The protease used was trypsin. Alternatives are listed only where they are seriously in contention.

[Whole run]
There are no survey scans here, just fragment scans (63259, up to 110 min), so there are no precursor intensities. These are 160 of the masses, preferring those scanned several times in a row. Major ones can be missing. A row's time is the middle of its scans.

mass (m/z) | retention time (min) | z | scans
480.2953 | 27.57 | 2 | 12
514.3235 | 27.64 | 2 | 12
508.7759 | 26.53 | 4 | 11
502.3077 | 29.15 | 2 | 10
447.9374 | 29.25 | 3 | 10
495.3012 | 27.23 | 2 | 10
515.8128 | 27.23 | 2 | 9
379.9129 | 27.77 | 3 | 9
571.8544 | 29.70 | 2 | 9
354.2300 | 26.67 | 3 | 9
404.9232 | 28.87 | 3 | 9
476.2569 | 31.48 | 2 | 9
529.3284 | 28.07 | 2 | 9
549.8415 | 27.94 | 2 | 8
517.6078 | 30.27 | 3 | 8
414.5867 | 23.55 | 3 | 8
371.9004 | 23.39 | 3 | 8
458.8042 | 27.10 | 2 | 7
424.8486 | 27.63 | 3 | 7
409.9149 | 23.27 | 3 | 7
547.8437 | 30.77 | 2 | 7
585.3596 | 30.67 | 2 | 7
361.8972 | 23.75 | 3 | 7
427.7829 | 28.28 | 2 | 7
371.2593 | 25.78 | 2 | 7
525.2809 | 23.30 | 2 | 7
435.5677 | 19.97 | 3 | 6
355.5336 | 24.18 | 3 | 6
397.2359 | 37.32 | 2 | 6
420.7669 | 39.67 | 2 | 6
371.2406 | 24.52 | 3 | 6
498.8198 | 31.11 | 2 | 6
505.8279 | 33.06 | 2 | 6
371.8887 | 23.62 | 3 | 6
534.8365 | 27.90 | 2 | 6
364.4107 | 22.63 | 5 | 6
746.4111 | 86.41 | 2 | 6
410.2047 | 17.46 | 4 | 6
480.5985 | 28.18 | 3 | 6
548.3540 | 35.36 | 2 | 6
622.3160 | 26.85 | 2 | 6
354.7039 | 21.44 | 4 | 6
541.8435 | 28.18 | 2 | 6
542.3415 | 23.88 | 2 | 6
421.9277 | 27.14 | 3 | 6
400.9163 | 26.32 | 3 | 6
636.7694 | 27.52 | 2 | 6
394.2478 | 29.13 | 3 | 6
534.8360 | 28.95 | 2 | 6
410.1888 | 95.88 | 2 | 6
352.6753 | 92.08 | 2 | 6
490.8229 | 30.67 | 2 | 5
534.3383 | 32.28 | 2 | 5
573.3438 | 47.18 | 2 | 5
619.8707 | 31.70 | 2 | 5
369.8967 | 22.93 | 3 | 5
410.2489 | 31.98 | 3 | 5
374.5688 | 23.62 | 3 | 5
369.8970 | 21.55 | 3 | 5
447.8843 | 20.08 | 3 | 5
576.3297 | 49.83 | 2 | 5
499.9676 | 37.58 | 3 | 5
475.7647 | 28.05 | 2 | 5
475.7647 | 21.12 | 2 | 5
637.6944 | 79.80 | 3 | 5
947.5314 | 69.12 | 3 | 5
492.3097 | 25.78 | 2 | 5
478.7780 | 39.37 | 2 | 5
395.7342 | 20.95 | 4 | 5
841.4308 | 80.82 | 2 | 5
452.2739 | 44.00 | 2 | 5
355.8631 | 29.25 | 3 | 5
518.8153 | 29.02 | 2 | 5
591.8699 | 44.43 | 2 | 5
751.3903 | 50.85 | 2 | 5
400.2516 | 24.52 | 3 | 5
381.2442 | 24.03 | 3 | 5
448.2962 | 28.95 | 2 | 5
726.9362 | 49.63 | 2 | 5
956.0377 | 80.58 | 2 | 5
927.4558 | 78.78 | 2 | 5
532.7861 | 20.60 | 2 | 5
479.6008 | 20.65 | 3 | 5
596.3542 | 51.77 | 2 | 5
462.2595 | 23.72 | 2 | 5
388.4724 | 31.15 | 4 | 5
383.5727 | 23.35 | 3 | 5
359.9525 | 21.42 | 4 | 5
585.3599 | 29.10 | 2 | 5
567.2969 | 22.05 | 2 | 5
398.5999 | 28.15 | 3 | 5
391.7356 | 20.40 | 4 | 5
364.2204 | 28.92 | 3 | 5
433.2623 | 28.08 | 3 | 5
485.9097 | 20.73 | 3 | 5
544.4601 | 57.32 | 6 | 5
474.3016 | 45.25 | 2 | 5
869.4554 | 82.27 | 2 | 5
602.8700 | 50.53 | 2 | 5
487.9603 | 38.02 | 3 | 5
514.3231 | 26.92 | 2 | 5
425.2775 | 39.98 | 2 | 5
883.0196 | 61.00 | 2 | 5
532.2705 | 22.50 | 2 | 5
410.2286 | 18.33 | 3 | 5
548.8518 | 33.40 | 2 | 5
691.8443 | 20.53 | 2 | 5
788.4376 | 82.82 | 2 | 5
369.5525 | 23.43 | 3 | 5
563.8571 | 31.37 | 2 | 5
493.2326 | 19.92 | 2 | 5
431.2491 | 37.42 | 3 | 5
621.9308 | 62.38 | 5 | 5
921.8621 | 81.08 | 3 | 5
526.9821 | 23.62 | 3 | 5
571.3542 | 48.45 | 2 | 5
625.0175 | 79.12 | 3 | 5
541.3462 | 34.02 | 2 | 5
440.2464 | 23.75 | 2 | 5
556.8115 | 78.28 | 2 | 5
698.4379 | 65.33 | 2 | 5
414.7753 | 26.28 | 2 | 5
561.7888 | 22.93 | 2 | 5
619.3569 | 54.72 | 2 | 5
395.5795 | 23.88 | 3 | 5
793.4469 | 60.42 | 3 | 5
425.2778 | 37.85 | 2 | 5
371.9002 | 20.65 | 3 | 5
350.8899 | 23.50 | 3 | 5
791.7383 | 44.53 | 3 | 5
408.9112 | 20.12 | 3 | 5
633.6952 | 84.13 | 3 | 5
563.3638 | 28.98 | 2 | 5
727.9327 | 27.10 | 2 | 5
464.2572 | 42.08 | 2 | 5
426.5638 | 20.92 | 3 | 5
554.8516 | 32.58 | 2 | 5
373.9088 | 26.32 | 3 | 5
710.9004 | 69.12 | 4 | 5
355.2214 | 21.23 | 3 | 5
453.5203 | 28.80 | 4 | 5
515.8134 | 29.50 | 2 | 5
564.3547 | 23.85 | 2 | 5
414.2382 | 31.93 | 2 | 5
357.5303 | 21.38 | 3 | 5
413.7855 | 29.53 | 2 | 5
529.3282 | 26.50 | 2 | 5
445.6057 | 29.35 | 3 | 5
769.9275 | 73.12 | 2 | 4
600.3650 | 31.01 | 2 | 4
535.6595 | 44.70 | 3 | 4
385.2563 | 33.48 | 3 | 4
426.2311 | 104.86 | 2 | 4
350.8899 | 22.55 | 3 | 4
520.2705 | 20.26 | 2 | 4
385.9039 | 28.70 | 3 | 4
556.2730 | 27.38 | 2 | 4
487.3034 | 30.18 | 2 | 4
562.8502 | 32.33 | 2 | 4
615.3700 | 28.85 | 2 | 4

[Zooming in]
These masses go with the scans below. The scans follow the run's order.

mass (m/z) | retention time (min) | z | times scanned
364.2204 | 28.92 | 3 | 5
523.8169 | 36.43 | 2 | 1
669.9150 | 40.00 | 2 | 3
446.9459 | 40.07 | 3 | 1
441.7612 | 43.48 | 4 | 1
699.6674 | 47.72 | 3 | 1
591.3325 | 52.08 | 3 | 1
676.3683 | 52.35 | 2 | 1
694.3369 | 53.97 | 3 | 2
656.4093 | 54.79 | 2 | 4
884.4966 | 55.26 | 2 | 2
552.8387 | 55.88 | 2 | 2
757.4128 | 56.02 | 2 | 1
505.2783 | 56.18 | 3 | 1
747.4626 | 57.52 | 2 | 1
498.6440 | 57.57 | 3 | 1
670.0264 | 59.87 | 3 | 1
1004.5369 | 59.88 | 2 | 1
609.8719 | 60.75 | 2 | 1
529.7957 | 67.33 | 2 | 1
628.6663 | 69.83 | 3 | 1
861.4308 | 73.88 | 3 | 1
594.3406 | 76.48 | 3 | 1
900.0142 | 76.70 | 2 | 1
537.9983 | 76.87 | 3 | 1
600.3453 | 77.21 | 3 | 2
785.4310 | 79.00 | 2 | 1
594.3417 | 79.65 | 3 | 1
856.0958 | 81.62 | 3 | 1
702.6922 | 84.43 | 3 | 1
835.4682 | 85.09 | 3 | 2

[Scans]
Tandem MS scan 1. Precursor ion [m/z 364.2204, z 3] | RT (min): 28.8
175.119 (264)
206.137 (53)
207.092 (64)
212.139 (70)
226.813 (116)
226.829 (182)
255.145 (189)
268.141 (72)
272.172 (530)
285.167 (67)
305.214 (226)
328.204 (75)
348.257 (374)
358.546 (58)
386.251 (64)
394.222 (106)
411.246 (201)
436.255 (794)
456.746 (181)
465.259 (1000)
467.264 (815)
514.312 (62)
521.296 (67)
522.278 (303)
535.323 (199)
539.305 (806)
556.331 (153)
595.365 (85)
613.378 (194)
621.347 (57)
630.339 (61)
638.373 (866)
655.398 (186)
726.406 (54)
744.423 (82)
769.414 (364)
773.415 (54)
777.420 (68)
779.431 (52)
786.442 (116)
Ion assignments:
175.119	y1
272.172	y2
655.398	y6
328.204	y6^2
436.255	b1
255.145	y2-17
638.373	y6-17
358.546	precursor-17^3
285.167	int GAR
305.214	intact tag
Plausible peptides:
#1 (tmtpro)-MGARVPR | 35%
#2 none of these | 65%

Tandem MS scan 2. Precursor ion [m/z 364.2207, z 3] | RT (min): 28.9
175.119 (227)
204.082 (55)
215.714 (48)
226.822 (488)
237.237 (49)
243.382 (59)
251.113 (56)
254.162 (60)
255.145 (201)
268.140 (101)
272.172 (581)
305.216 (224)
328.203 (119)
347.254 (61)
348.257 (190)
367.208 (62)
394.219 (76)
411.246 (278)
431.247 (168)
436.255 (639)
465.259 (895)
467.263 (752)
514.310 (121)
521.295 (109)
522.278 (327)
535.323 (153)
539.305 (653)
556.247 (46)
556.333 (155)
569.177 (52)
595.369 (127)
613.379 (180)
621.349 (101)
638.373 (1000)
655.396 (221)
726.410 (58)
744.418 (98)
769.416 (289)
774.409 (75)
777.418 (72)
Ion assignments:
175.119	y1
272.172	y2
655.396	y6
328.203	y6^2
436.255	b1
254.162	y2-18
255.145	y2-17
638.373	y6-17
305.216	intact tag
Plausible peptides:
#1 (tmtpro)-MGARVPR | 45%
#2 none of these | 55%

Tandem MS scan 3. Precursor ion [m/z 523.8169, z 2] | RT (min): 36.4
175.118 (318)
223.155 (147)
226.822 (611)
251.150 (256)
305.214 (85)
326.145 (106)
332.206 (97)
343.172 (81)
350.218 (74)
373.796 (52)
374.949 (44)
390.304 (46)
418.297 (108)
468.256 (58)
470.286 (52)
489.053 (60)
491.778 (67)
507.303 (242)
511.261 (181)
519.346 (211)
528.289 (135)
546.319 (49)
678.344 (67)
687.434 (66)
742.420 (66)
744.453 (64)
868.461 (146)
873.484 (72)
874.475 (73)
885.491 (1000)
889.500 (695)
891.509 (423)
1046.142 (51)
Ion assignments:
175.118	y1
528.289	y5
418.297	b1
519.346	b2
687.434	b4
744.453	b5
343.172	y3-17
511.261	y5-17
390.304	a1
305.214	intact tag
Plausible peptides:
#1 (tmtpro)-LTPAGQR | 80%
#2 none of these | 20%

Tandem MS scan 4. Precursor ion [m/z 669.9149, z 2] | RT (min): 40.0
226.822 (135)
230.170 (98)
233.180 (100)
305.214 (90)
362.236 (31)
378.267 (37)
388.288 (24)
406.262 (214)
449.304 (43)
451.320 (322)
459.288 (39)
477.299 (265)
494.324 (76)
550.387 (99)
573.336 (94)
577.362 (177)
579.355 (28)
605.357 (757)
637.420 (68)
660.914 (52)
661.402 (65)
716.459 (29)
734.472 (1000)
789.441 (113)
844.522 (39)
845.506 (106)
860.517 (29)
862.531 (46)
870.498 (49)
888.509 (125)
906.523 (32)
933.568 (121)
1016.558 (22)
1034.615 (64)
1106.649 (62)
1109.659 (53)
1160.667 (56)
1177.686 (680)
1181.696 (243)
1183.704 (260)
Ion assignments:
451.320	y1
550.387	y2
637.420	y3
734.472	y4
862.531	y5
933.568	y6
406.262	b1
477.299	b2
605.357	b3
789.441	b5
888.509	b6
716.459	y4-18
844.522	y5-18
845.506	y5-17
459.288	b2-18
870.498	b6-18
378.267	a1
449.304	a2
577.362	a3
860.517	a6
660.914	precursor-18^2
661.402	precursor-17^2
305.214	intact tag
Plausible peptides:
#1 (tmtpro)-TAQPSVK(tmtpro) | 99%

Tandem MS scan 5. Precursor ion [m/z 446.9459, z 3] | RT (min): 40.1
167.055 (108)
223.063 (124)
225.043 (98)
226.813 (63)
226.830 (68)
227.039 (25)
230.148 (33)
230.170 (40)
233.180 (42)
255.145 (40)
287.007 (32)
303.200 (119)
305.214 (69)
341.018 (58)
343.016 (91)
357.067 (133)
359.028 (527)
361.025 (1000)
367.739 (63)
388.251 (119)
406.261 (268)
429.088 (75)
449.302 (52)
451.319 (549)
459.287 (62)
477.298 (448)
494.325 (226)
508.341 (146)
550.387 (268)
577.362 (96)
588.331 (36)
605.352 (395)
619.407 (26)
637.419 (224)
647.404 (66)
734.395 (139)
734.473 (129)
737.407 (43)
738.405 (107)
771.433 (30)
Same neutral mass as scan 4, at another charge and at about the same time. Shared peaks include scan 4's b1, b2, b3, y1, y2, y3 and y4.
Ion assignments:
451.319	y1
550.387	y2
637.419	y3
734.473	y4
367.739	y4^2
406.261	b1
477.298	b2
605.352	b3
619.407	y3-18
459.287	b2-18
588.331	b3-17
771.433	b5-18
449.302	a2
577.362	a3
305.214	intact tag
Plausible peptides:
#1 (tmtpro)-TAQPSVK(tmtpro) | 99%

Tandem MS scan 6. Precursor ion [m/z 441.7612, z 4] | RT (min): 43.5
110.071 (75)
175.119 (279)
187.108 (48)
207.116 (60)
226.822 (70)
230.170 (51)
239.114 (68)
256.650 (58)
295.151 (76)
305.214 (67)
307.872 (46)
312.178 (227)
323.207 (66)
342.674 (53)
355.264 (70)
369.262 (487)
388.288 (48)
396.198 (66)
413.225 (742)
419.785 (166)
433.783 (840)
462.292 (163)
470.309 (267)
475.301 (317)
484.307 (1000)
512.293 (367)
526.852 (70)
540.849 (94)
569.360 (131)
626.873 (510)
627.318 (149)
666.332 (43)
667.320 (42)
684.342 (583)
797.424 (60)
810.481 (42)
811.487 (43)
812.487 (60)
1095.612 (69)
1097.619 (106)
Ion assignments:
175.119	y1
312.178	y2
413.225	y3
207.116	y3^2
512.293	y4
256.650	y4^2
627.318	y5
684.342	y6
342.674	y6^2
797.424	y7
369.262	b1^2
433.783	b2^2
484.307	b3^2
540.849	b4^2
569.360	b5^2
626.873	b6^2
295.151	y2-17
396.198	y3-17
666.332	y6-18
667.320	y6-17
475.301	b3-18^2
239.114	int TH
110.071	imm. H
305.214	intact tag
Plausible peptides:
#1 (tmtpro)-K(tmtpro)ETLGDVTHR | 99%

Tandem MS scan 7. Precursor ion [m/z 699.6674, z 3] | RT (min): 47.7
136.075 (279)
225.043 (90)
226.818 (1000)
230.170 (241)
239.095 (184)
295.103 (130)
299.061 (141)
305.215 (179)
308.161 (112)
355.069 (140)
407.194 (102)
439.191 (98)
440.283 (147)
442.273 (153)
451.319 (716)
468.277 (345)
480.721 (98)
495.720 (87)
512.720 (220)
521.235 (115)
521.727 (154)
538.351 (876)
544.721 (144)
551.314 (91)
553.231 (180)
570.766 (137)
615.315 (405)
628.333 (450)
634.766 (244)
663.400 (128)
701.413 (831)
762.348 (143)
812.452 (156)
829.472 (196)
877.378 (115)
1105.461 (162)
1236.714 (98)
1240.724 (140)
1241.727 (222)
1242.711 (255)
Ion assignments:
451.319	y1
538.351	y2
701.413	y3
829.472	y4
468.277	b1
615.315	b2
762.348	b3
877.378	b4
1105.461	b6
812.452	y4-17
551.314	b2-64
440.283	a1
136.075	imm. Y
305.215	intact tag
Plausible peptides:
#1 (tmtpro)-YM(ox)M(ox)DNNYQYSK(tmtpro) | 99%

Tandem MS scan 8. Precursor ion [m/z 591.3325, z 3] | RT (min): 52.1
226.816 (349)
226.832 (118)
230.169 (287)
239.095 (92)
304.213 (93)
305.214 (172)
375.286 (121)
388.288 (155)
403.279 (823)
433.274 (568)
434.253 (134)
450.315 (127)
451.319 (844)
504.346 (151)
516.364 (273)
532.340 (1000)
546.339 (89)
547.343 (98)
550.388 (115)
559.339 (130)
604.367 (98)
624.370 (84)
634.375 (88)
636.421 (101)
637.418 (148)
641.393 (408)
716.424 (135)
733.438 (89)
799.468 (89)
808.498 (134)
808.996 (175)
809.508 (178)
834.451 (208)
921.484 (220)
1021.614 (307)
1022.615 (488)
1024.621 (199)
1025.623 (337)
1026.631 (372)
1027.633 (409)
Ion assignments:
451.319	y1
641.393	y2
433.274	b1
532.340	b2
716.424	b4
624.370	y2-17
799.468	b5-18
504.346	a2
305.214	intact tag
Plausible peptides:
#1 (tmtpro)-QVPSTEGQW(kyn)K(tmtpro) | 90%

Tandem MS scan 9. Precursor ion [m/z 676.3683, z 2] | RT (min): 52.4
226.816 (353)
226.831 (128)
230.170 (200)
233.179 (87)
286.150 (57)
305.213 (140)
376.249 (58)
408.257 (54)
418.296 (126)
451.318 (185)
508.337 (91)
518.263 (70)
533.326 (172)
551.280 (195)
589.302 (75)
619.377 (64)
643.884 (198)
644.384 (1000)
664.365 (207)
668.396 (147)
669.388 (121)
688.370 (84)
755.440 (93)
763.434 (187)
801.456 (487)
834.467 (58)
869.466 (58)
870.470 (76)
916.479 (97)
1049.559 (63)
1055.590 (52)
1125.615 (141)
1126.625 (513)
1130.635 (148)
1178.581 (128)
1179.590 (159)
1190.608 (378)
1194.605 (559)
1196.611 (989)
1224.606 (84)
Ion assignments:
518.263	y4
589.302	y5
688.370	y6
801.456	y7
916.479	y8
551.280	b2
664.365	b3
763.434	b4
834.467	b5
1049.559	b7
286.150	y2-17
408.257	a1
305.213	intact tag
Plausible peptides:
#1 (tmtpro)-MDLVASQQR | 99%

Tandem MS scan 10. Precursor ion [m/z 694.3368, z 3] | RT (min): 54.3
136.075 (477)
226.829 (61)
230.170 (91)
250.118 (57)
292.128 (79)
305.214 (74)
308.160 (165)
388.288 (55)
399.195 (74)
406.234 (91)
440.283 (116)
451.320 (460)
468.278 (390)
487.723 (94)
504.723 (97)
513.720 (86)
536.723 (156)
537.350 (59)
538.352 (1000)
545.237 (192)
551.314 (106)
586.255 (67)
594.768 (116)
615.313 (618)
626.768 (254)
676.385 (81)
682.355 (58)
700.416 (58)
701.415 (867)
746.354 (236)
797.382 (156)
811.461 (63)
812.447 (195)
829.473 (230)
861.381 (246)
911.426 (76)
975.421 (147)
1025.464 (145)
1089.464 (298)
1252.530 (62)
Compared with scan 7, this peptide measures about 15.99 Da lighter. Recurring here: scan 7's b1, b2, y1, y2, y3 and y4. Moved by the same mass: scan 7's b3 to 746.354, b4 to 861.381, b6 to 1089.464.
Ion assignments:
451.320	y1
538.352	y2
701.415	y3
829.473	y4
468.278	b1
615.313	b2
746.354	b3
861.381	b4
975.421	b5
1089.464	b6
1252.530	b7
811.461	y4-18
812.447	y4-17
406.234	y4-18^2
551.314	b2-64
682.355	b3-64
797.382	b4-64
911.426	b5-64
1025.464	b6-64
440.283	a1
292.128	int YQ
136.075	imm. Y
305.214	intact tag
Plausible peptides:
#1 (tmtpro)-YM(ox)MDNNYQYSK(tmtpro) | 99%

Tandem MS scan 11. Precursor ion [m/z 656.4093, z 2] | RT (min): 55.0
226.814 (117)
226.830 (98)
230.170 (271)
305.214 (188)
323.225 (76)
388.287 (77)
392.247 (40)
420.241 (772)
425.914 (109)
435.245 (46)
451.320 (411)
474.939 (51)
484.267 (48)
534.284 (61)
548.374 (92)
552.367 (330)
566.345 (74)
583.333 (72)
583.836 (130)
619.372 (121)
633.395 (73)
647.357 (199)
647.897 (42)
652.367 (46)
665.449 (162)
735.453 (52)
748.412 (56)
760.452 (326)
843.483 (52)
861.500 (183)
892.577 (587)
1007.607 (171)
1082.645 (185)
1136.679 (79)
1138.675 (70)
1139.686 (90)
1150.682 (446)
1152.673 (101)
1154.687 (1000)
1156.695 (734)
Ion assignments:
451.320	y1
552.367	y2
665.449	y3
892.577	y6
420.241	b1
534.284	b3
760.452	b5
861.500	b6
843.483	b6-18
392.247	a1
647.897	precursor-17^2
305.214	intact tag
Plausible peptides:
#1 (tmtpro)-N(deam)GGLITK(tmtpro) | 99%

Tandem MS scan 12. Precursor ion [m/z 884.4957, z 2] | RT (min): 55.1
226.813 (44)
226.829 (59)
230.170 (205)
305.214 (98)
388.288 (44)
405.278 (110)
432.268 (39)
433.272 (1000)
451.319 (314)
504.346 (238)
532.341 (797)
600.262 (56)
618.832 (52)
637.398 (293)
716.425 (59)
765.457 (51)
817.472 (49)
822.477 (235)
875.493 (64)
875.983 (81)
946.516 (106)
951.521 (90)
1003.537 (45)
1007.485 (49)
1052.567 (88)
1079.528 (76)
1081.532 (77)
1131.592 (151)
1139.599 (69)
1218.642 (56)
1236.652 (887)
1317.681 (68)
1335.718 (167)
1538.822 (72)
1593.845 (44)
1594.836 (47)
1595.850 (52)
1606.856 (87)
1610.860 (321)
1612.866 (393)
Against scan 8, the neutral mass is about 4.00 Da lighter. Shared peaks include scan 8's b1, b2, b4 and y1. Moved by the same mass: that scan's y2 to 637.398.
Ion assignments:
451.319	y1
637.398	y2
765.457	y3
822.477	y4
951.521	y5
1052.567	y6
1139.599	y7
1236.652	y8
618.832	y8^2
1335.718	y9
433.272	b1
532.341	b2
716.425	b4
817.472	b5
946.516	b6
1003.537	b7
1131.592	b8
1317.681	b9
1218.642	y8-18
405.278	a1
504.346	a2
875.493	precursor-18^2
875.983	precursor-17^2
600.262	int PSTEGQ
305.214	intact tag
Plausible peptides:
#1 (tmtpro)-QVPSTEGQWK(tmtpro) | 99%

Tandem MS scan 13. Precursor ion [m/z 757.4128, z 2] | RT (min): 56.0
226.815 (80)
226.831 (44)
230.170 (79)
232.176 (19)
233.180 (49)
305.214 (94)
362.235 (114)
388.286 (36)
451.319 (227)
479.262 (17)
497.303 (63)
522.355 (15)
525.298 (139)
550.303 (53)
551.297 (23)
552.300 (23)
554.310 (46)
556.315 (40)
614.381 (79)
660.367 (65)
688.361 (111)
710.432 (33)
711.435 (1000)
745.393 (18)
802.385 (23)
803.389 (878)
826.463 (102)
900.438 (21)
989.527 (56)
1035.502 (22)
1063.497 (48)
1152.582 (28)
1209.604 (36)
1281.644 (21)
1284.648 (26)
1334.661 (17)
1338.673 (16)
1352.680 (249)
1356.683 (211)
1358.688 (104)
Ion assignments:
451.319	y1
614.381	y2
711.435	y3
826.463	y4
989.527	y5
1152.582	y6
362.235	b1
525.298	b2
688.361	b3
803.389	b4
900.438	b5
1063.497	b6
497.303	a2
660.367	a3
1035.502	a6
305.214	intact tag
Plausible peptides:
#1 (tmtpro)-GYYDPYK(tmtpro) | 99%

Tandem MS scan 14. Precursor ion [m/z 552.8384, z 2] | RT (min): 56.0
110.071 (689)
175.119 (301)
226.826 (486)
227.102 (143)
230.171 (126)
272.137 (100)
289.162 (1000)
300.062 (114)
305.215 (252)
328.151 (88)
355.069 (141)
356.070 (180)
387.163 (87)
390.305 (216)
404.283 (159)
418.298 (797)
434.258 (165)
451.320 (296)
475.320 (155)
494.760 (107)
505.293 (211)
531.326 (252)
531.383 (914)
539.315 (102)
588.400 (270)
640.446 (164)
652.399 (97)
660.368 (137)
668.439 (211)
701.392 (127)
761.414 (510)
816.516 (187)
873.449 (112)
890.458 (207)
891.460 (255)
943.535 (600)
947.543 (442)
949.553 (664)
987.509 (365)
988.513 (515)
Ion assignments:
175.119	y1
289.162	y3
701.392	y7
404.283	b1
475.320	b2
588.400	b3
816.516	b5
272.137	y3-17
387.163	y4-17
305.215	intact tag
Plausible peptides:
#1 (tmtpro)-VAIIDGGR | 95%
Probably co-isolated: (tmtpro)-LLHPETEAALTR (3+), giving y5 531.326, b2 531.383, y6 660.368, b3 668.439, y7 761.414, y8 890.458, y9 987.509

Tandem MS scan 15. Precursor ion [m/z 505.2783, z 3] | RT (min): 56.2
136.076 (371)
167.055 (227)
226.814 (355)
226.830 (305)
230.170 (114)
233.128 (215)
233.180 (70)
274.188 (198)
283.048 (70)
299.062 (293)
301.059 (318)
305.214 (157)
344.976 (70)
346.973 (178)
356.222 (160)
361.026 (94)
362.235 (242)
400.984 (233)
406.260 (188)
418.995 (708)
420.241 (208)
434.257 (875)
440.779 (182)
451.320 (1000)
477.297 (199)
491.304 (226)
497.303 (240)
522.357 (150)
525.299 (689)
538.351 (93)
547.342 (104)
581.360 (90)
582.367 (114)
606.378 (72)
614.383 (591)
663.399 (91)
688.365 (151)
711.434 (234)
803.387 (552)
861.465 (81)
The same neutral mass as scan 13, in a different charge state and at about the same time. The peaks in common include scan 13's b1, b2, b3, b4, y1, y2 and y3.
Ion assignments:
451.320	y1
614.383	y2
711.434	y3
356.222	y3^2
362.235	b1
525.299	b2
688.365	b3
803.387	b4
497.303	a2
136.076	imm. Y
305.214	intact tag
Plausible peptides:
#1 (tmtpro)-GYYDPYK(tmtpro) | 99%

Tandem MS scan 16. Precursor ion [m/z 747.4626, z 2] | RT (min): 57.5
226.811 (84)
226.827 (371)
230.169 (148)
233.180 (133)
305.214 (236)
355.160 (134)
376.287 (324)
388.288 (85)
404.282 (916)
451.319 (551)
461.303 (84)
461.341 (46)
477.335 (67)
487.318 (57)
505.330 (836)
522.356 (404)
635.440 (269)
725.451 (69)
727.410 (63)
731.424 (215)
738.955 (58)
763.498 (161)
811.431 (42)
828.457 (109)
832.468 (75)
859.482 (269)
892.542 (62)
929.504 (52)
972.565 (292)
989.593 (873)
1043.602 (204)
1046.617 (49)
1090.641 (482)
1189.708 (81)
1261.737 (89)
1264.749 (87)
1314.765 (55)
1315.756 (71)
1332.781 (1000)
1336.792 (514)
Ion assignments:
451.319	y1
522.356	y2
635.440	y3
763.498	y4
892.542	y5
989.593	y6
1090.641	y7
404.282	b1
505.330	b2
731.424	b4
859.482	b5
972.565	b6
1043.602	b7
487.318	b2-18
376.287	a1
477.335	a2
738.955	precursor-17^2
355.160	int PEQ
305.214	intact tag
Plausible peptides:
#1 (tmtpro)-VTPEQLAK(tmtpro) | 99%

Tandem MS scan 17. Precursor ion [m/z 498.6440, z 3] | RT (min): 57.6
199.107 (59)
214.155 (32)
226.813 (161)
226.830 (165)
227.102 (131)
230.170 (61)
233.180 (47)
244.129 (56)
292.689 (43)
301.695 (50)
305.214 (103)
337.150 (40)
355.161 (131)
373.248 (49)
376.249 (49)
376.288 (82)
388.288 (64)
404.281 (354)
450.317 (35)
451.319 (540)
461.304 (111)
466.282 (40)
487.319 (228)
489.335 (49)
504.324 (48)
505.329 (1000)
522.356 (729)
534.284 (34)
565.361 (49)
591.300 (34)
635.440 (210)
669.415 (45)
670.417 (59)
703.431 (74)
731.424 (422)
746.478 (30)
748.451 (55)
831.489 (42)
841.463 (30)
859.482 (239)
Same neutral mass as scan 16, at another charge and at about the same time. The peaks in common include that scan's b1, b2, b4, b5, y1, y2 and y3.
Ion assignments:
451.319	y1
522.356	y2
635.440	y3
404.281	b1
505.329	b2
731.424	b4
859.482	b5
746.478	y4-17
487.319	b2-18
376.288	a1
703.431	a4
831.489	a5
199.107	int TP
227.102	int PE
337.150	int PEQ-18
355.161	int PEQ
305.214	intact tag
Plausible peptides:
#1 (tmtpro)-VTPEQLAK(tmtpro) | 99%

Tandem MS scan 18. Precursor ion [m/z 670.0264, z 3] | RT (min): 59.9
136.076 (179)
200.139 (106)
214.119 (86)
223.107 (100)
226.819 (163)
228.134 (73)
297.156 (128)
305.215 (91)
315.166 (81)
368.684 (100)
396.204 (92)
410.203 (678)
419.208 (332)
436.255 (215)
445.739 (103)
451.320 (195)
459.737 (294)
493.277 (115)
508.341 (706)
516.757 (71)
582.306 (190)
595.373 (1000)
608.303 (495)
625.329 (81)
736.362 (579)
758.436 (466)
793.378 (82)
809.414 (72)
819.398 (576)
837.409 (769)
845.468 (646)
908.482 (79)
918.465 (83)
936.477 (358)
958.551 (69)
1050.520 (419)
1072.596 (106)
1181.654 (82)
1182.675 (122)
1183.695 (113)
Ion assignments:
451.320	y1
508.341	y2
595.373	y3
758.436	y4
845.468	y5
958.551	y6
1072.596	y7
436.255	b1
493.277	b2
608.303	b3
736.362	b4
837.409	b5
936.477	b6
1050.520	b7
819.398	b5-18
918.465	b6-18
809.414	a5
908.482	a6
200.139	int NI-28
214.119	int VN
228.134	int NI
297.156	int TVN-18
315.166	int TVN
136.076	imm. Y
305.215	intact tag
Plausible peptides:
#1 (tmtpro)-MGDQTVNISYSGK(tmtpro) | 99%

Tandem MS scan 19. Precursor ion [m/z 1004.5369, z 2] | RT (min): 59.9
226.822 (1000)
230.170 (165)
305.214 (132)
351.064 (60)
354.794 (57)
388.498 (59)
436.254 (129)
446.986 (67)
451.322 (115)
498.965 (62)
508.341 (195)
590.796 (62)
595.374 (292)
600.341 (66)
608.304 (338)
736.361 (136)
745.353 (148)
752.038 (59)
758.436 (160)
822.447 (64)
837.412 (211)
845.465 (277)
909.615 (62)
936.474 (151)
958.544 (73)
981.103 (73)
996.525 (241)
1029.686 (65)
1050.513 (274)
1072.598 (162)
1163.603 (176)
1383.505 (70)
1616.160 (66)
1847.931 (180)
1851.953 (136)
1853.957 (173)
The same neutral mass as scan 18, in a different charge state and at about the same time. Shared peaks include that scan's b7, y1, y2, y3, y4, y5, y6 and y7.
Ion assignments:
451.322	y1
508.341	y2
595.374	y3
758.436	y4
845.465	y5
958.544	y6
1072.598	y7
436.254	b1
608.304	b3
736.361	b4
837.412	b5
936.474	b6
1050.513	b7
1163.603	b8
305.214	intact tag
Plausible peptides:
#1 (tmtpro)-MGDQTVNISYSGK(tmtpro) | 99%

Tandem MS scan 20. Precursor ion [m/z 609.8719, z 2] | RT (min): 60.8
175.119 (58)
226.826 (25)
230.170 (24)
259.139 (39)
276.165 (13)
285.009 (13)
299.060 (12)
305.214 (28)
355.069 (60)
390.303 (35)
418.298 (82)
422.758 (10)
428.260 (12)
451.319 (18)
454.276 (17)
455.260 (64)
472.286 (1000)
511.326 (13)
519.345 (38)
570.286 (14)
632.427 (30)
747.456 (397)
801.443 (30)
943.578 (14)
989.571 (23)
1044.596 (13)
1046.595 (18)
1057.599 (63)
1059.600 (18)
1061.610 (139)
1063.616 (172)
Ion assignments:
175.119	y1
276.165	y2
472.286	y4
801.443	y7
418.298	b1
519.345	b2
632.427	b3
747.456	b4
943.578	b6
259.139	y2-17
454.276	y4-18
455.260	y4-17
570.286	y5-17
390.303	a1
305.214	intact tag
Plausible peptides:
#1 (tmtpro)-ITIDPVTR | 99%

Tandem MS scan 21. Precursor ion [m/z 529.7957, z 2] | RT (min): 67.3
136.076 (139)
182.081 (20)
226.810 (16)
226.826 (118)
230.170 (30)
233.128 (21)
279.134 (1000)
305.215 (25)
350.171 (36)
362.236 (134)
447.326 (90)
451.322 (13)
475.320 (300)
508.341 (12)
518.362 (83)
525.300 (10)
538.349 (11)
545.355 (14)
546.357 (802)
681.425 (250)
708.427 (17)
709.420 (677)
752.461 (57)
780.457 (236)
Ion assignments:
182.081	y1
279.134	y2
350.171	y3
362.236	b1
475.320	b2
546.357	b3
709.420	b4
780.457	b5
447.326	a2
518.362	a3
681.425	a4
752.461	a5
136.076	imm. Y
305.215	intact tag
Plausible peptides:
#1 (tmtpro)-GLAYAPY | 99%

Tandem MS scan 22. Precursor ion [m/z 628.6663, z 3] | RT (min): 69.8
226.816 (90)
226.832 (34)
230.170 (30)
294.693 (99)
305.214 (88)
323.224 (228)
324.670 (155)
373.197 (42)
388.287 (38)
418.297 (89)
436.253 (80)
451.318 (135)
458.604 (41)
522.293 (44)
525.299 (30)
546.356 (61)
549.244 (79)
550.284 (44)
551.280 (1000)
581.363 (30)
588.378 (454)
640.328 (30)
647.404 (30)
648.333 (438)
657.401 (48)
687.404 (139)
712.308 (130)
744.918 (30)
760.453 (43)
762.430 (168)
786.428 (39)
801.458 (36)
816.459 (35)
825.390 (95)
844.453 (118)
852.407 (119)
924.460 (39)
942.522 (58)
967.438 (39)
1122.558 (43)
Ion assignments:
549.244	y5
712.308	y6
825.390	y7
924.460	y8
1122.558	y10
418.297	b1
546.356	b2
647.404	b3
762.430	b4
942.522	b6-18
305.214	intact tag
Plausible peptides:
#1 (tmtpro)-LQTDPTVIYGMGER | 99%

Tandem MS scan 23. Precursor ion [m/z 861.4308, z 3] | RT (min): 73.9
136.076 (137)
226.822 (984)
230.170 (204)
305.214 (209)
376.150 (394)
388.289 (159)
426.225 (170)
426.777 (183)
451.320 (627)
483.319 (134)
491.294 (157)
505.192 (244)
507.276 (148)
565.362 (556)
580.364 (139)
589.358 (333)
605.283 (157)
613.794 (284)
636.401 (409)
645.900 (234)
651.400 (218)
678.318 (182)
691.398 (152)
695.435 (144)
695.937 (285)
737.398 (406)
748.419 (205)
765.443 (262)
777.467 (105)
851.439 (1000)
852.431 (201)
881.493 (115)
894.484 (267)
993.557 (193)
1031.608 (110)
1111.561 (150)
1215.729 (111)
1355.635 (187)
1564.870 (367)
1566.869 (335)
Ion assignments:
451.320	y1
565.362	y2
636.401	y3
765.443	y4
894.484	y5
993.557	y6
491.294	b1
737.398	b3
851.439	b4
1111.561	b6
1355.635	b8
748.419	y4-17
376.150	int PYD
505.192	int PYDE
136.076	imm. Y
305.214	intact tag
Plausible peptides:
#1 (tmtpro)-WVM(ox)NPYDEYAVEEANK(tmtpro) | 99%

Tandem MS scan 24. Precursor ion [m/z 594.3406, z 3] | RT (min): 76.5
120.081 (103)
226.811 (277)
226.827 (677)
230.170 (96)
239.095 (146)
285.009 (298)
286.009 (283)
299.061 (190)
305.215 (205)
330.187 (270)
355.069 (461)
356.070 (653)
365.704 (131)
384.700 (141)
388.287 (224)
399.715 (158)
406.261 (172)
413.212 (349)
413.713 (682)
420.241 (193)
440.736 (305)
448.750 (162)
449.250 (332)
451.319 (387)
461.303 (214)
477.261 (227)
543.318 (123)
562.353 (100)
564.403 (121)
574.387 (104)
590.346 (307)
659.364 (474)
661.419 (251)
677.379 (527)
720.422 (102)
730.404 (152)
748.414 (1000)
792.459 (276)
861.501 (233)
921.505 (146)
Ion assignments:
451.319	y1
564.403	y2
661.419	y3
792.459	y4
420.241	b1
477.261	b2
590.346	b3
677.379	b4
748.414	b5
861.501	b6
659.364	b4-18
730.404	b5-18
562.353	a3
720.422	a5
305.215	intact tag
Plausible peptides:
#1 (tmtpro)-DGISALQMD(-h2o)IK(tmtpro) | 90%

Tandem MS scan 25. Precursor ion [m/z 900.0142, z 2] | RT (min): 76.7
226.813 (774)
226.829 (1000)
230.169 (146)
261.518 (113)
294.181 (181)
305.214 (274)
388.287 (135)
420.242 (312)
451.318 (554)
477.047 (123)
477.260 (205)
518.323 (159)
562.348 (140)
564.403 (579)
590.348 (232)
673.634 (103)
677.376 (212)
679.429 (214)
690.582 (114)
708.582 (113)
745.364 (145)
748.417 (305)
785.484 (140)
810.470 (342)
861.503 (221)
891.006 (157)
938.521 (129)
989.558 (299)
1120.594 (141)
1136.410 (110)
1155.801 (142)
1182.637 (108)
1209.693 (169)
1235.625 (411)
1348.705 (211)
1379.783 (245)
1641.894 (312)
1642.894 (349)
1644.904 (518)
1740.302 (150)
Against scan 24, this peptide measures about 18.01 Da heavier. The peaks in common include that scan's b1, b2, b3, b4, b5, b6, y1 and y2. Shifted by that mass: that scan's y3 to 679.429, y4 to 810.470.
Ion assignments:
451.318	y1
564.403	y2
679.429	y3
810.470	y4
938.521	y5
1209.693	y8
1379.783	y10
420.242	b1
477.260	b2
590.348	b3
677.376	b4
748.417	b5
861.503	b6
989.558	b7
1120.594	b8
1235.625	b9
1348.705	b10
562.348	a3
891.006	precursor-18^2
305.214	intact tag
Plausible peptides:
#1 (tmtpro)-DGISALQMDIK(tmtpro) | 99%

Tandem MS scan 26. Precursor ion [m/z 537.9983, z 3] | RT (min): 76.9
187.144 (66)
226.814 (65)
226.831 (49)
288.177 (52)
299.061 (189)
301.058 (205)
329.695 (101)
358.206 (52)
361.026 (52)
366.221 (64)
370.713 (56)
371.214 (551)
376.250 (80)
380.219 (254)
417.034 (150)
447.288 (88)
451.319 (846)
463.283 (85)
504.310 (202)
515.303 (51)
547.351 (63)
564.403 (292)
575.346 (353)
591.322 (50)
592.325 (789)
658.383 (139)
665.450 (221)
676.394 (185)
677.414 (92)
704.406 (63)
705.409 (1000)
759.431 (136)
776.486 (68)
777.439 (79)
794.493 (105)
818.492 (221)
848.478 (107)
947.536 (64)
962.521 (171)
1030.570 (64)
Ion assignments:
451.319	y1
564.403	y2
665.450	y3
794.493	y4
463.283	b2
592.325	b3
705.409	b4
818.492	b5
947.536	b6
776.486	y4-18
1030.570	b7-18
677.414	a4
Plausible peptides:
#1 (tmtpro)-SAELLETLK(tmtpro) | 99%

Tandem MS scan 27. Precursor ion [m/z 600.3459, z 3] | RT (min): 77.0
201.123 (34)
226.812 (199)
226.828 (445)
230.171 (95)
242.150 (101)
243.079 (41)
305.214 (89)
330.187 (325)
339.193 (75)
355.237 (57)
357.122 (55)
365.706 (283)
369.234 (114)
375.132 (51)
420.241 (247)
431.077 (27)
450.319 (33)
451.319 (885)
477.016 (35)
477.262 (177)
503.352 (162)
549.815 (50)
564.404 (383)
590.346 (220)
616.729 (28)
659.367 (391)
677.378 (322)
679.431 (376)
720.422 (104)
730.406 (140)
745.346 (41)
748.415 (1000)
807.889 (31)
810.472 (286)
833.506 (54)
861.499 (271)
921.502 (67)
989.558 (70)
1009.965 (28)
Same neutral mass as scan 25, in a different charge state and at about the same time. The peaks in common include scan 25's b4, b5, b6, b7, y1, y2, y3 and y4.
Ion assignments:
451.319	y1
564.404	y2
679.431	y3
810.472	y4
420.241	b1
477.262	b2
590.346	b3
677.378	b4
748.415	b5
861.499	b6
989.558	b7
921.502	y5-17
659.367	b4-18
730.406	b5-18
720.422	a5
833.506	a6
201.123	int IS
242.150	int LQ
375.132	int QMD
305.214	intact tag
Plausible peptides:
#1 (tmtpro)-DGISALQMDIK(tmtpro) | 99%

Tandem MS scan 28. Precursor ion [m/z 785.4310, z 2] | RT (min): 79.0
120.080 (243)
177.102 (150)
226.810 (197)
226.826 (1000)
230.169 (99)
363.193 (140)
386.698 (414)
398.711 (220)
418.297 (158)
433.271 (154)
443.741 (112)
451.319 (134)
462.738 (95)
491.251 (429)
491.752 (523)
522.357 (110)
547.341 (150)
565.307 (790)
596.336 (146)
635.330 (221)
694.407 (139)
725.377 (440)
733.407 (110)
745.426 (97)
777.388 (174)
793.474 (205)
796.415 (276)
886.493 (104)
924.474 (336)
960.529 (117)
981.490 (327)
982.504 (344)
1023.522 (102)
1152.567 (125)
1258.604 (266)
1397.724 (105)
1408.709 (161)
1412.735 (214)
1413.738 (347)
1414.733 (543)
Ion assignments:
565.307	y5
777.388	y7
1023.522	y9
1152.567	y10
418.297	b1
547.341	b2
694.407	b3
793.474	b4
120.080	imm. F
Plausible peptides:
#1 (tmtpro)-LEFVPDGGLYR | 99%

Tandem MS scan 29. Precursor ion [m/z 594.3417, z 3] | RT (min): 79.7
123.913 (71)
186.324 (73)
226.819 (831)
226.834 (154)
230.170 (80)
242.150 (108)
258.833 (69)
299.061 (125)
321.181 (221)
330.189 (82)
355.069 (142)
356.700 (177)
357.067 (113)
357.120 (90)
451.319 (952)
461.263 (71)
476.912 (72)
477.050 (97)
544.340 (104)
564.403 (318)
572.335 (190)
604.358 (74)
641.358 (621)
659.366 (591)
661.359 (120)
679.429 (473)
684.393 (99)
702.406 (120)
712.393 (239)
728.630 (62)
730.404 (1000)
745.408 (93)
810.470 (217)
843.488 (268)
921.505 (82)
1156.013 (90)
Relative to scan 25, this peptide measures about 18.01 Da lighter. Recurring here: that scan's y1, y2, y3 and y4. Moved by the same mass: that scan's b3 to 572.335, b4 to 659.366, b5 to 730.404, b6 to 843.488.
Ion assignments:
451.319	y1
564.403	y2
679.429	y3
810.470	y4
572.335	b3
659.366	b4
730.404	b5
843.488	b6
921.505	y5-17
641.358	b4-18
712.393	b5-18
544.340	a3
702.406	a5
242.150	int LQ
Plausible peptides:
#1 (tmtpro)-D(-h2o)GISALQMDIK(tmtpro) | 85%
#2 none of these | 15%

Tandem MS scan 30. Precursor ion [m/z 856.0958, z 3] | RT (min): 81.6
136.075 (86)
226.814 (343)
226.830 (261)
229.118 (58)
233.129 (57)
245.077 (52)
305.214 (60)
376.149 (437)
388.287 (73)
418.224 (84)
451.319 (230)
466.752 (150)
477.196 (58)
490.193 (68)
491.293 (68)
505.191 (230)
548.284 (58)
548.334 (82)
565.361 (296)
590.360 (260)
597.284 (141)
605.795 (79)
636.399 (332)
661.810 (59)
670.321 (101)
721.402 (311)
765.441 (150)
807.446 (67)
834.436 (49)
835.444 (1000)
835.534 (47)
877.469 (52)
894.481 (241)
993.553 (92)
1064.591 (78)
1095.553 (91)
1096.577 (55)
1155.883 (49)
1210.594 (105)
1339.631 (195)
Against scan 23, the neutral mass is about 16.01 Da lighter. Recurring here: that scan's b1, y1, y2, y3, y4, y5 and y6. Shifted by that mass: that scan's b3 to 721.402, b4 to 835.444, b6 to 1095.553, b8 to 1339.631.
Ion assignments:
451.319	y1
565.361	y2
636.399	y3
765.441	y4
894.481	y5
993.553	y6
1064.591	y7
491.293	b1
590.360	b2
721.402	b3
835.444	b4
1095.553	b6
1210.594	b7
1339.631	b8
548.334	y2-17
807.446	a4
229.118	int VE
245.077	int DE
376.149	int PYD
490.193	int NPYD
505.191	int PYDE
136.075	imm. Y
305.214	intact tag
Plausible peptides:
#1 (tmtpro)-WVMNPYDEYAVEEANK(tmtpro) | 99%

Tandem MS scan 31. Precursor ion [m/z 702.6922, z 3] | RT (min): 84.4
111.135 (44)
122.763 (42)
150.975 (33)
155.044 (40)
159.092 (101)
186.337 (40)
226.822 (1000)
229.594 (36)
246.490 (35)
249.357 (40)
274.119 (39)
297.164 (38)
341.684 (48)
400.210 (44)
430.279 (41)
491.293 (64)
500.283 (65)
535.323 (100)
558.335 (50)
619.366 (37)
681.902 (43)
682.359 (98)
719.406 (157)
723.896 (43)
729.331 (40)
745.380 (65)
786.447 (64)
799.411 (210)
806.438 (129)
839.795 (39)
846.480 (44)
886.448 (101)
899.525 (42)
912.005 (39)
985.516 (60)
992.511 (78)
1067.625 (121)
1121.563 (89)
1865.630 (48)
Ion assignments:
500.283	y4
799.411	y7
400.210	y7^2
886.448	y8
985.516	y9
491.293	b1
719.406	b3
806.438	b4
992.511	b5
1121.563	b6
159.092	imm. W
Plausible peptides:
#1 (tmtpro)-WVESWEVSPMAPVER | 99%
Probably co-isolated: (tmtpro)-VM(ox)MIDEPAILDQAIAR (3+), giving y4 430.279, y5 558.335, b3 682.359, y7 786.447, y10 1067.625

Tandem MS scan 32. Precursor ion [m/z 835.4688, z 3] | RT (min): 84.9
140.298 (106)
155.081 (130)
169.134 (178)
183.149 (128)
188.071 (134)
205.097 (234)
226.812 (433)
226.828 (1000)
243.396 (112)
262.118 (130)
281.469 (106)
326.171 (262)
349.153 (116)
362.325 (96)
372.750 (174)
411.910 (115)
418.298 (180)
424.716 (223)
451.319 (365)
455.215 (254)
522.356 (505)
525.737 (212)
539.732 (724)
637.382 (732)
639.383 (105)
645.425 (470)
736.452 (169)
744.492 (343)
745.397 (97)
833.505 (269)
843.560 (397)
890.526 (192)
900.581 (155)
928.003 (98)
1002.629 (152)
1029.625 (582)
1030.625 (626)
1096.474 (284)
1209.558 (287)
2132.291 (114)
Ion assignments:
451.319	y1
522.356	y2
637.382	y3
736.452	y4
833.505	y5
890.526	y6
418.298	b1
645.425	b3
744.492	b4
843.560	b5
900.581	b6
1029.625	b7
326.171	int PID
455.215	int EPID
1030.625	b7 iso1
Plausible peptides:
#1 (tmtpro)-IINVVGEPIDEMGPVN(deam)AK(tmtpro) | 99%

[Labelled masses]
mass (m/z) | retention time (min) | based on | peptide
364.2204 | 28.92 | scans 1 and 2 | (tmtpro)-MGARVPR (only a guess)
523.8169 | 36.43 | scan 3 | (tmtpro)-LTPAGQR (uncertain)
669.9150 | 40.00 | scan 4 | (tmtpro)-TAQPSVK(tmtpro)
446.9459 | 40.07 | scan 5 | (tmtpro)-TAQPSVK(tmtpro)
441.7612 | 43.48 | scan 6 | (tmtpro)-K(tmtpro)ETLGDVTHR
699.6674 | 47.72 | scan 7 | (tmtpro)-YM(ox)M(ox)DNNYQYSK(tmtpro)
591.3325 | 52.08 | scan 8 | (tmtpro)-QVPSTEGQW(kyn)K(tmtpro)
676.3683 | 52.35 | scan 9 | (tmtpro)-MDLVASQQR
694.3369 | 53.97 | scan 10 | (tmtpro)-YM(ox)MDNNYQYSK(tmtpro)
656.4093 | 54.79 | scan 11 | (tmtpro)-N(deam)GGLITK(tmtpro)
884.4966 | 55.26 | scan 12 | (tmtpro)-QVPSTEGQWK(tmtpro)
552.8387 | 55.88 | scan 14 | (tmtpro)-VAIIDGGR
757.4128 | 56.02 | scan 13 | (tmtpro)-GYYDPYK(tmtpro)
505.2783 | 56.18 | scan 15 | (tmtpro)-GYYDPYK(tmtpro)
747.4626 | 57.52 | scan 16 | (tmtpro)-VTPEQLAK(tmtpro)
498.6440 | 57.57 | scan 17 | (tmtpro)-VTPEQLAK(tmtpro)
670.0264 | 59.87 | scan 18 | (tmtpro)-MGDQTVNISYSGK(tmtpro)
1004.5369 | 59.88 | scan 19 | (tmtpro)-MGDQTVNISYSGK(tmtpro)
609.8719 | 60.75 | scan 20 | (tmtpro)-ITIDPVTR
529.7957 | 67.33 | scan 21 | (tmtpro)-GLAYAPY
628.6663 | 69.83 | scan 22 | (tmtpro)-LQTDPTVIYGMGER
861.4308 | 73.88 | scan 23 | (tmtpro)-WVM(ox)NPYDEYAVEEANK(tmtpro)
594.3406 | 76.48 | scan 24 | (tmtpro)-DGISALQMD(-h2o)IK(tmtpro)
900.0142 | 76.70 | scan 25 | (tmtpro)-DGISALQMDIK(tmtpro)
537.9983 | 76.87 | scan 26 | (tmtpro)-SAELLETLK(tmtpro)
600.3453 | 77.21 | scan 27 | (tmtpro)-DGISALQMDIK(tmtpro)
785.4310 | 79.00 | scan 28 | (tmtpro)-LEFVPDGGLYR
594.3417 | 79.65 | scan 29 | (tmtpro)-D(-h2o)GISALQMDIK(tmtpro)
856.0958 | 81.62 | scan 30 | (tmtpro)-WVMNPYDEYAVEEANK(tmtpro)
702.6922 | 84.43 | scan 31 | (tmtpro)-WVESWEVSPMAPVER
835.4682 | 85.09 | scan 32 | (tmtpro)-IINVVGEPIDEMGPVN(deam)AK(tmtpro)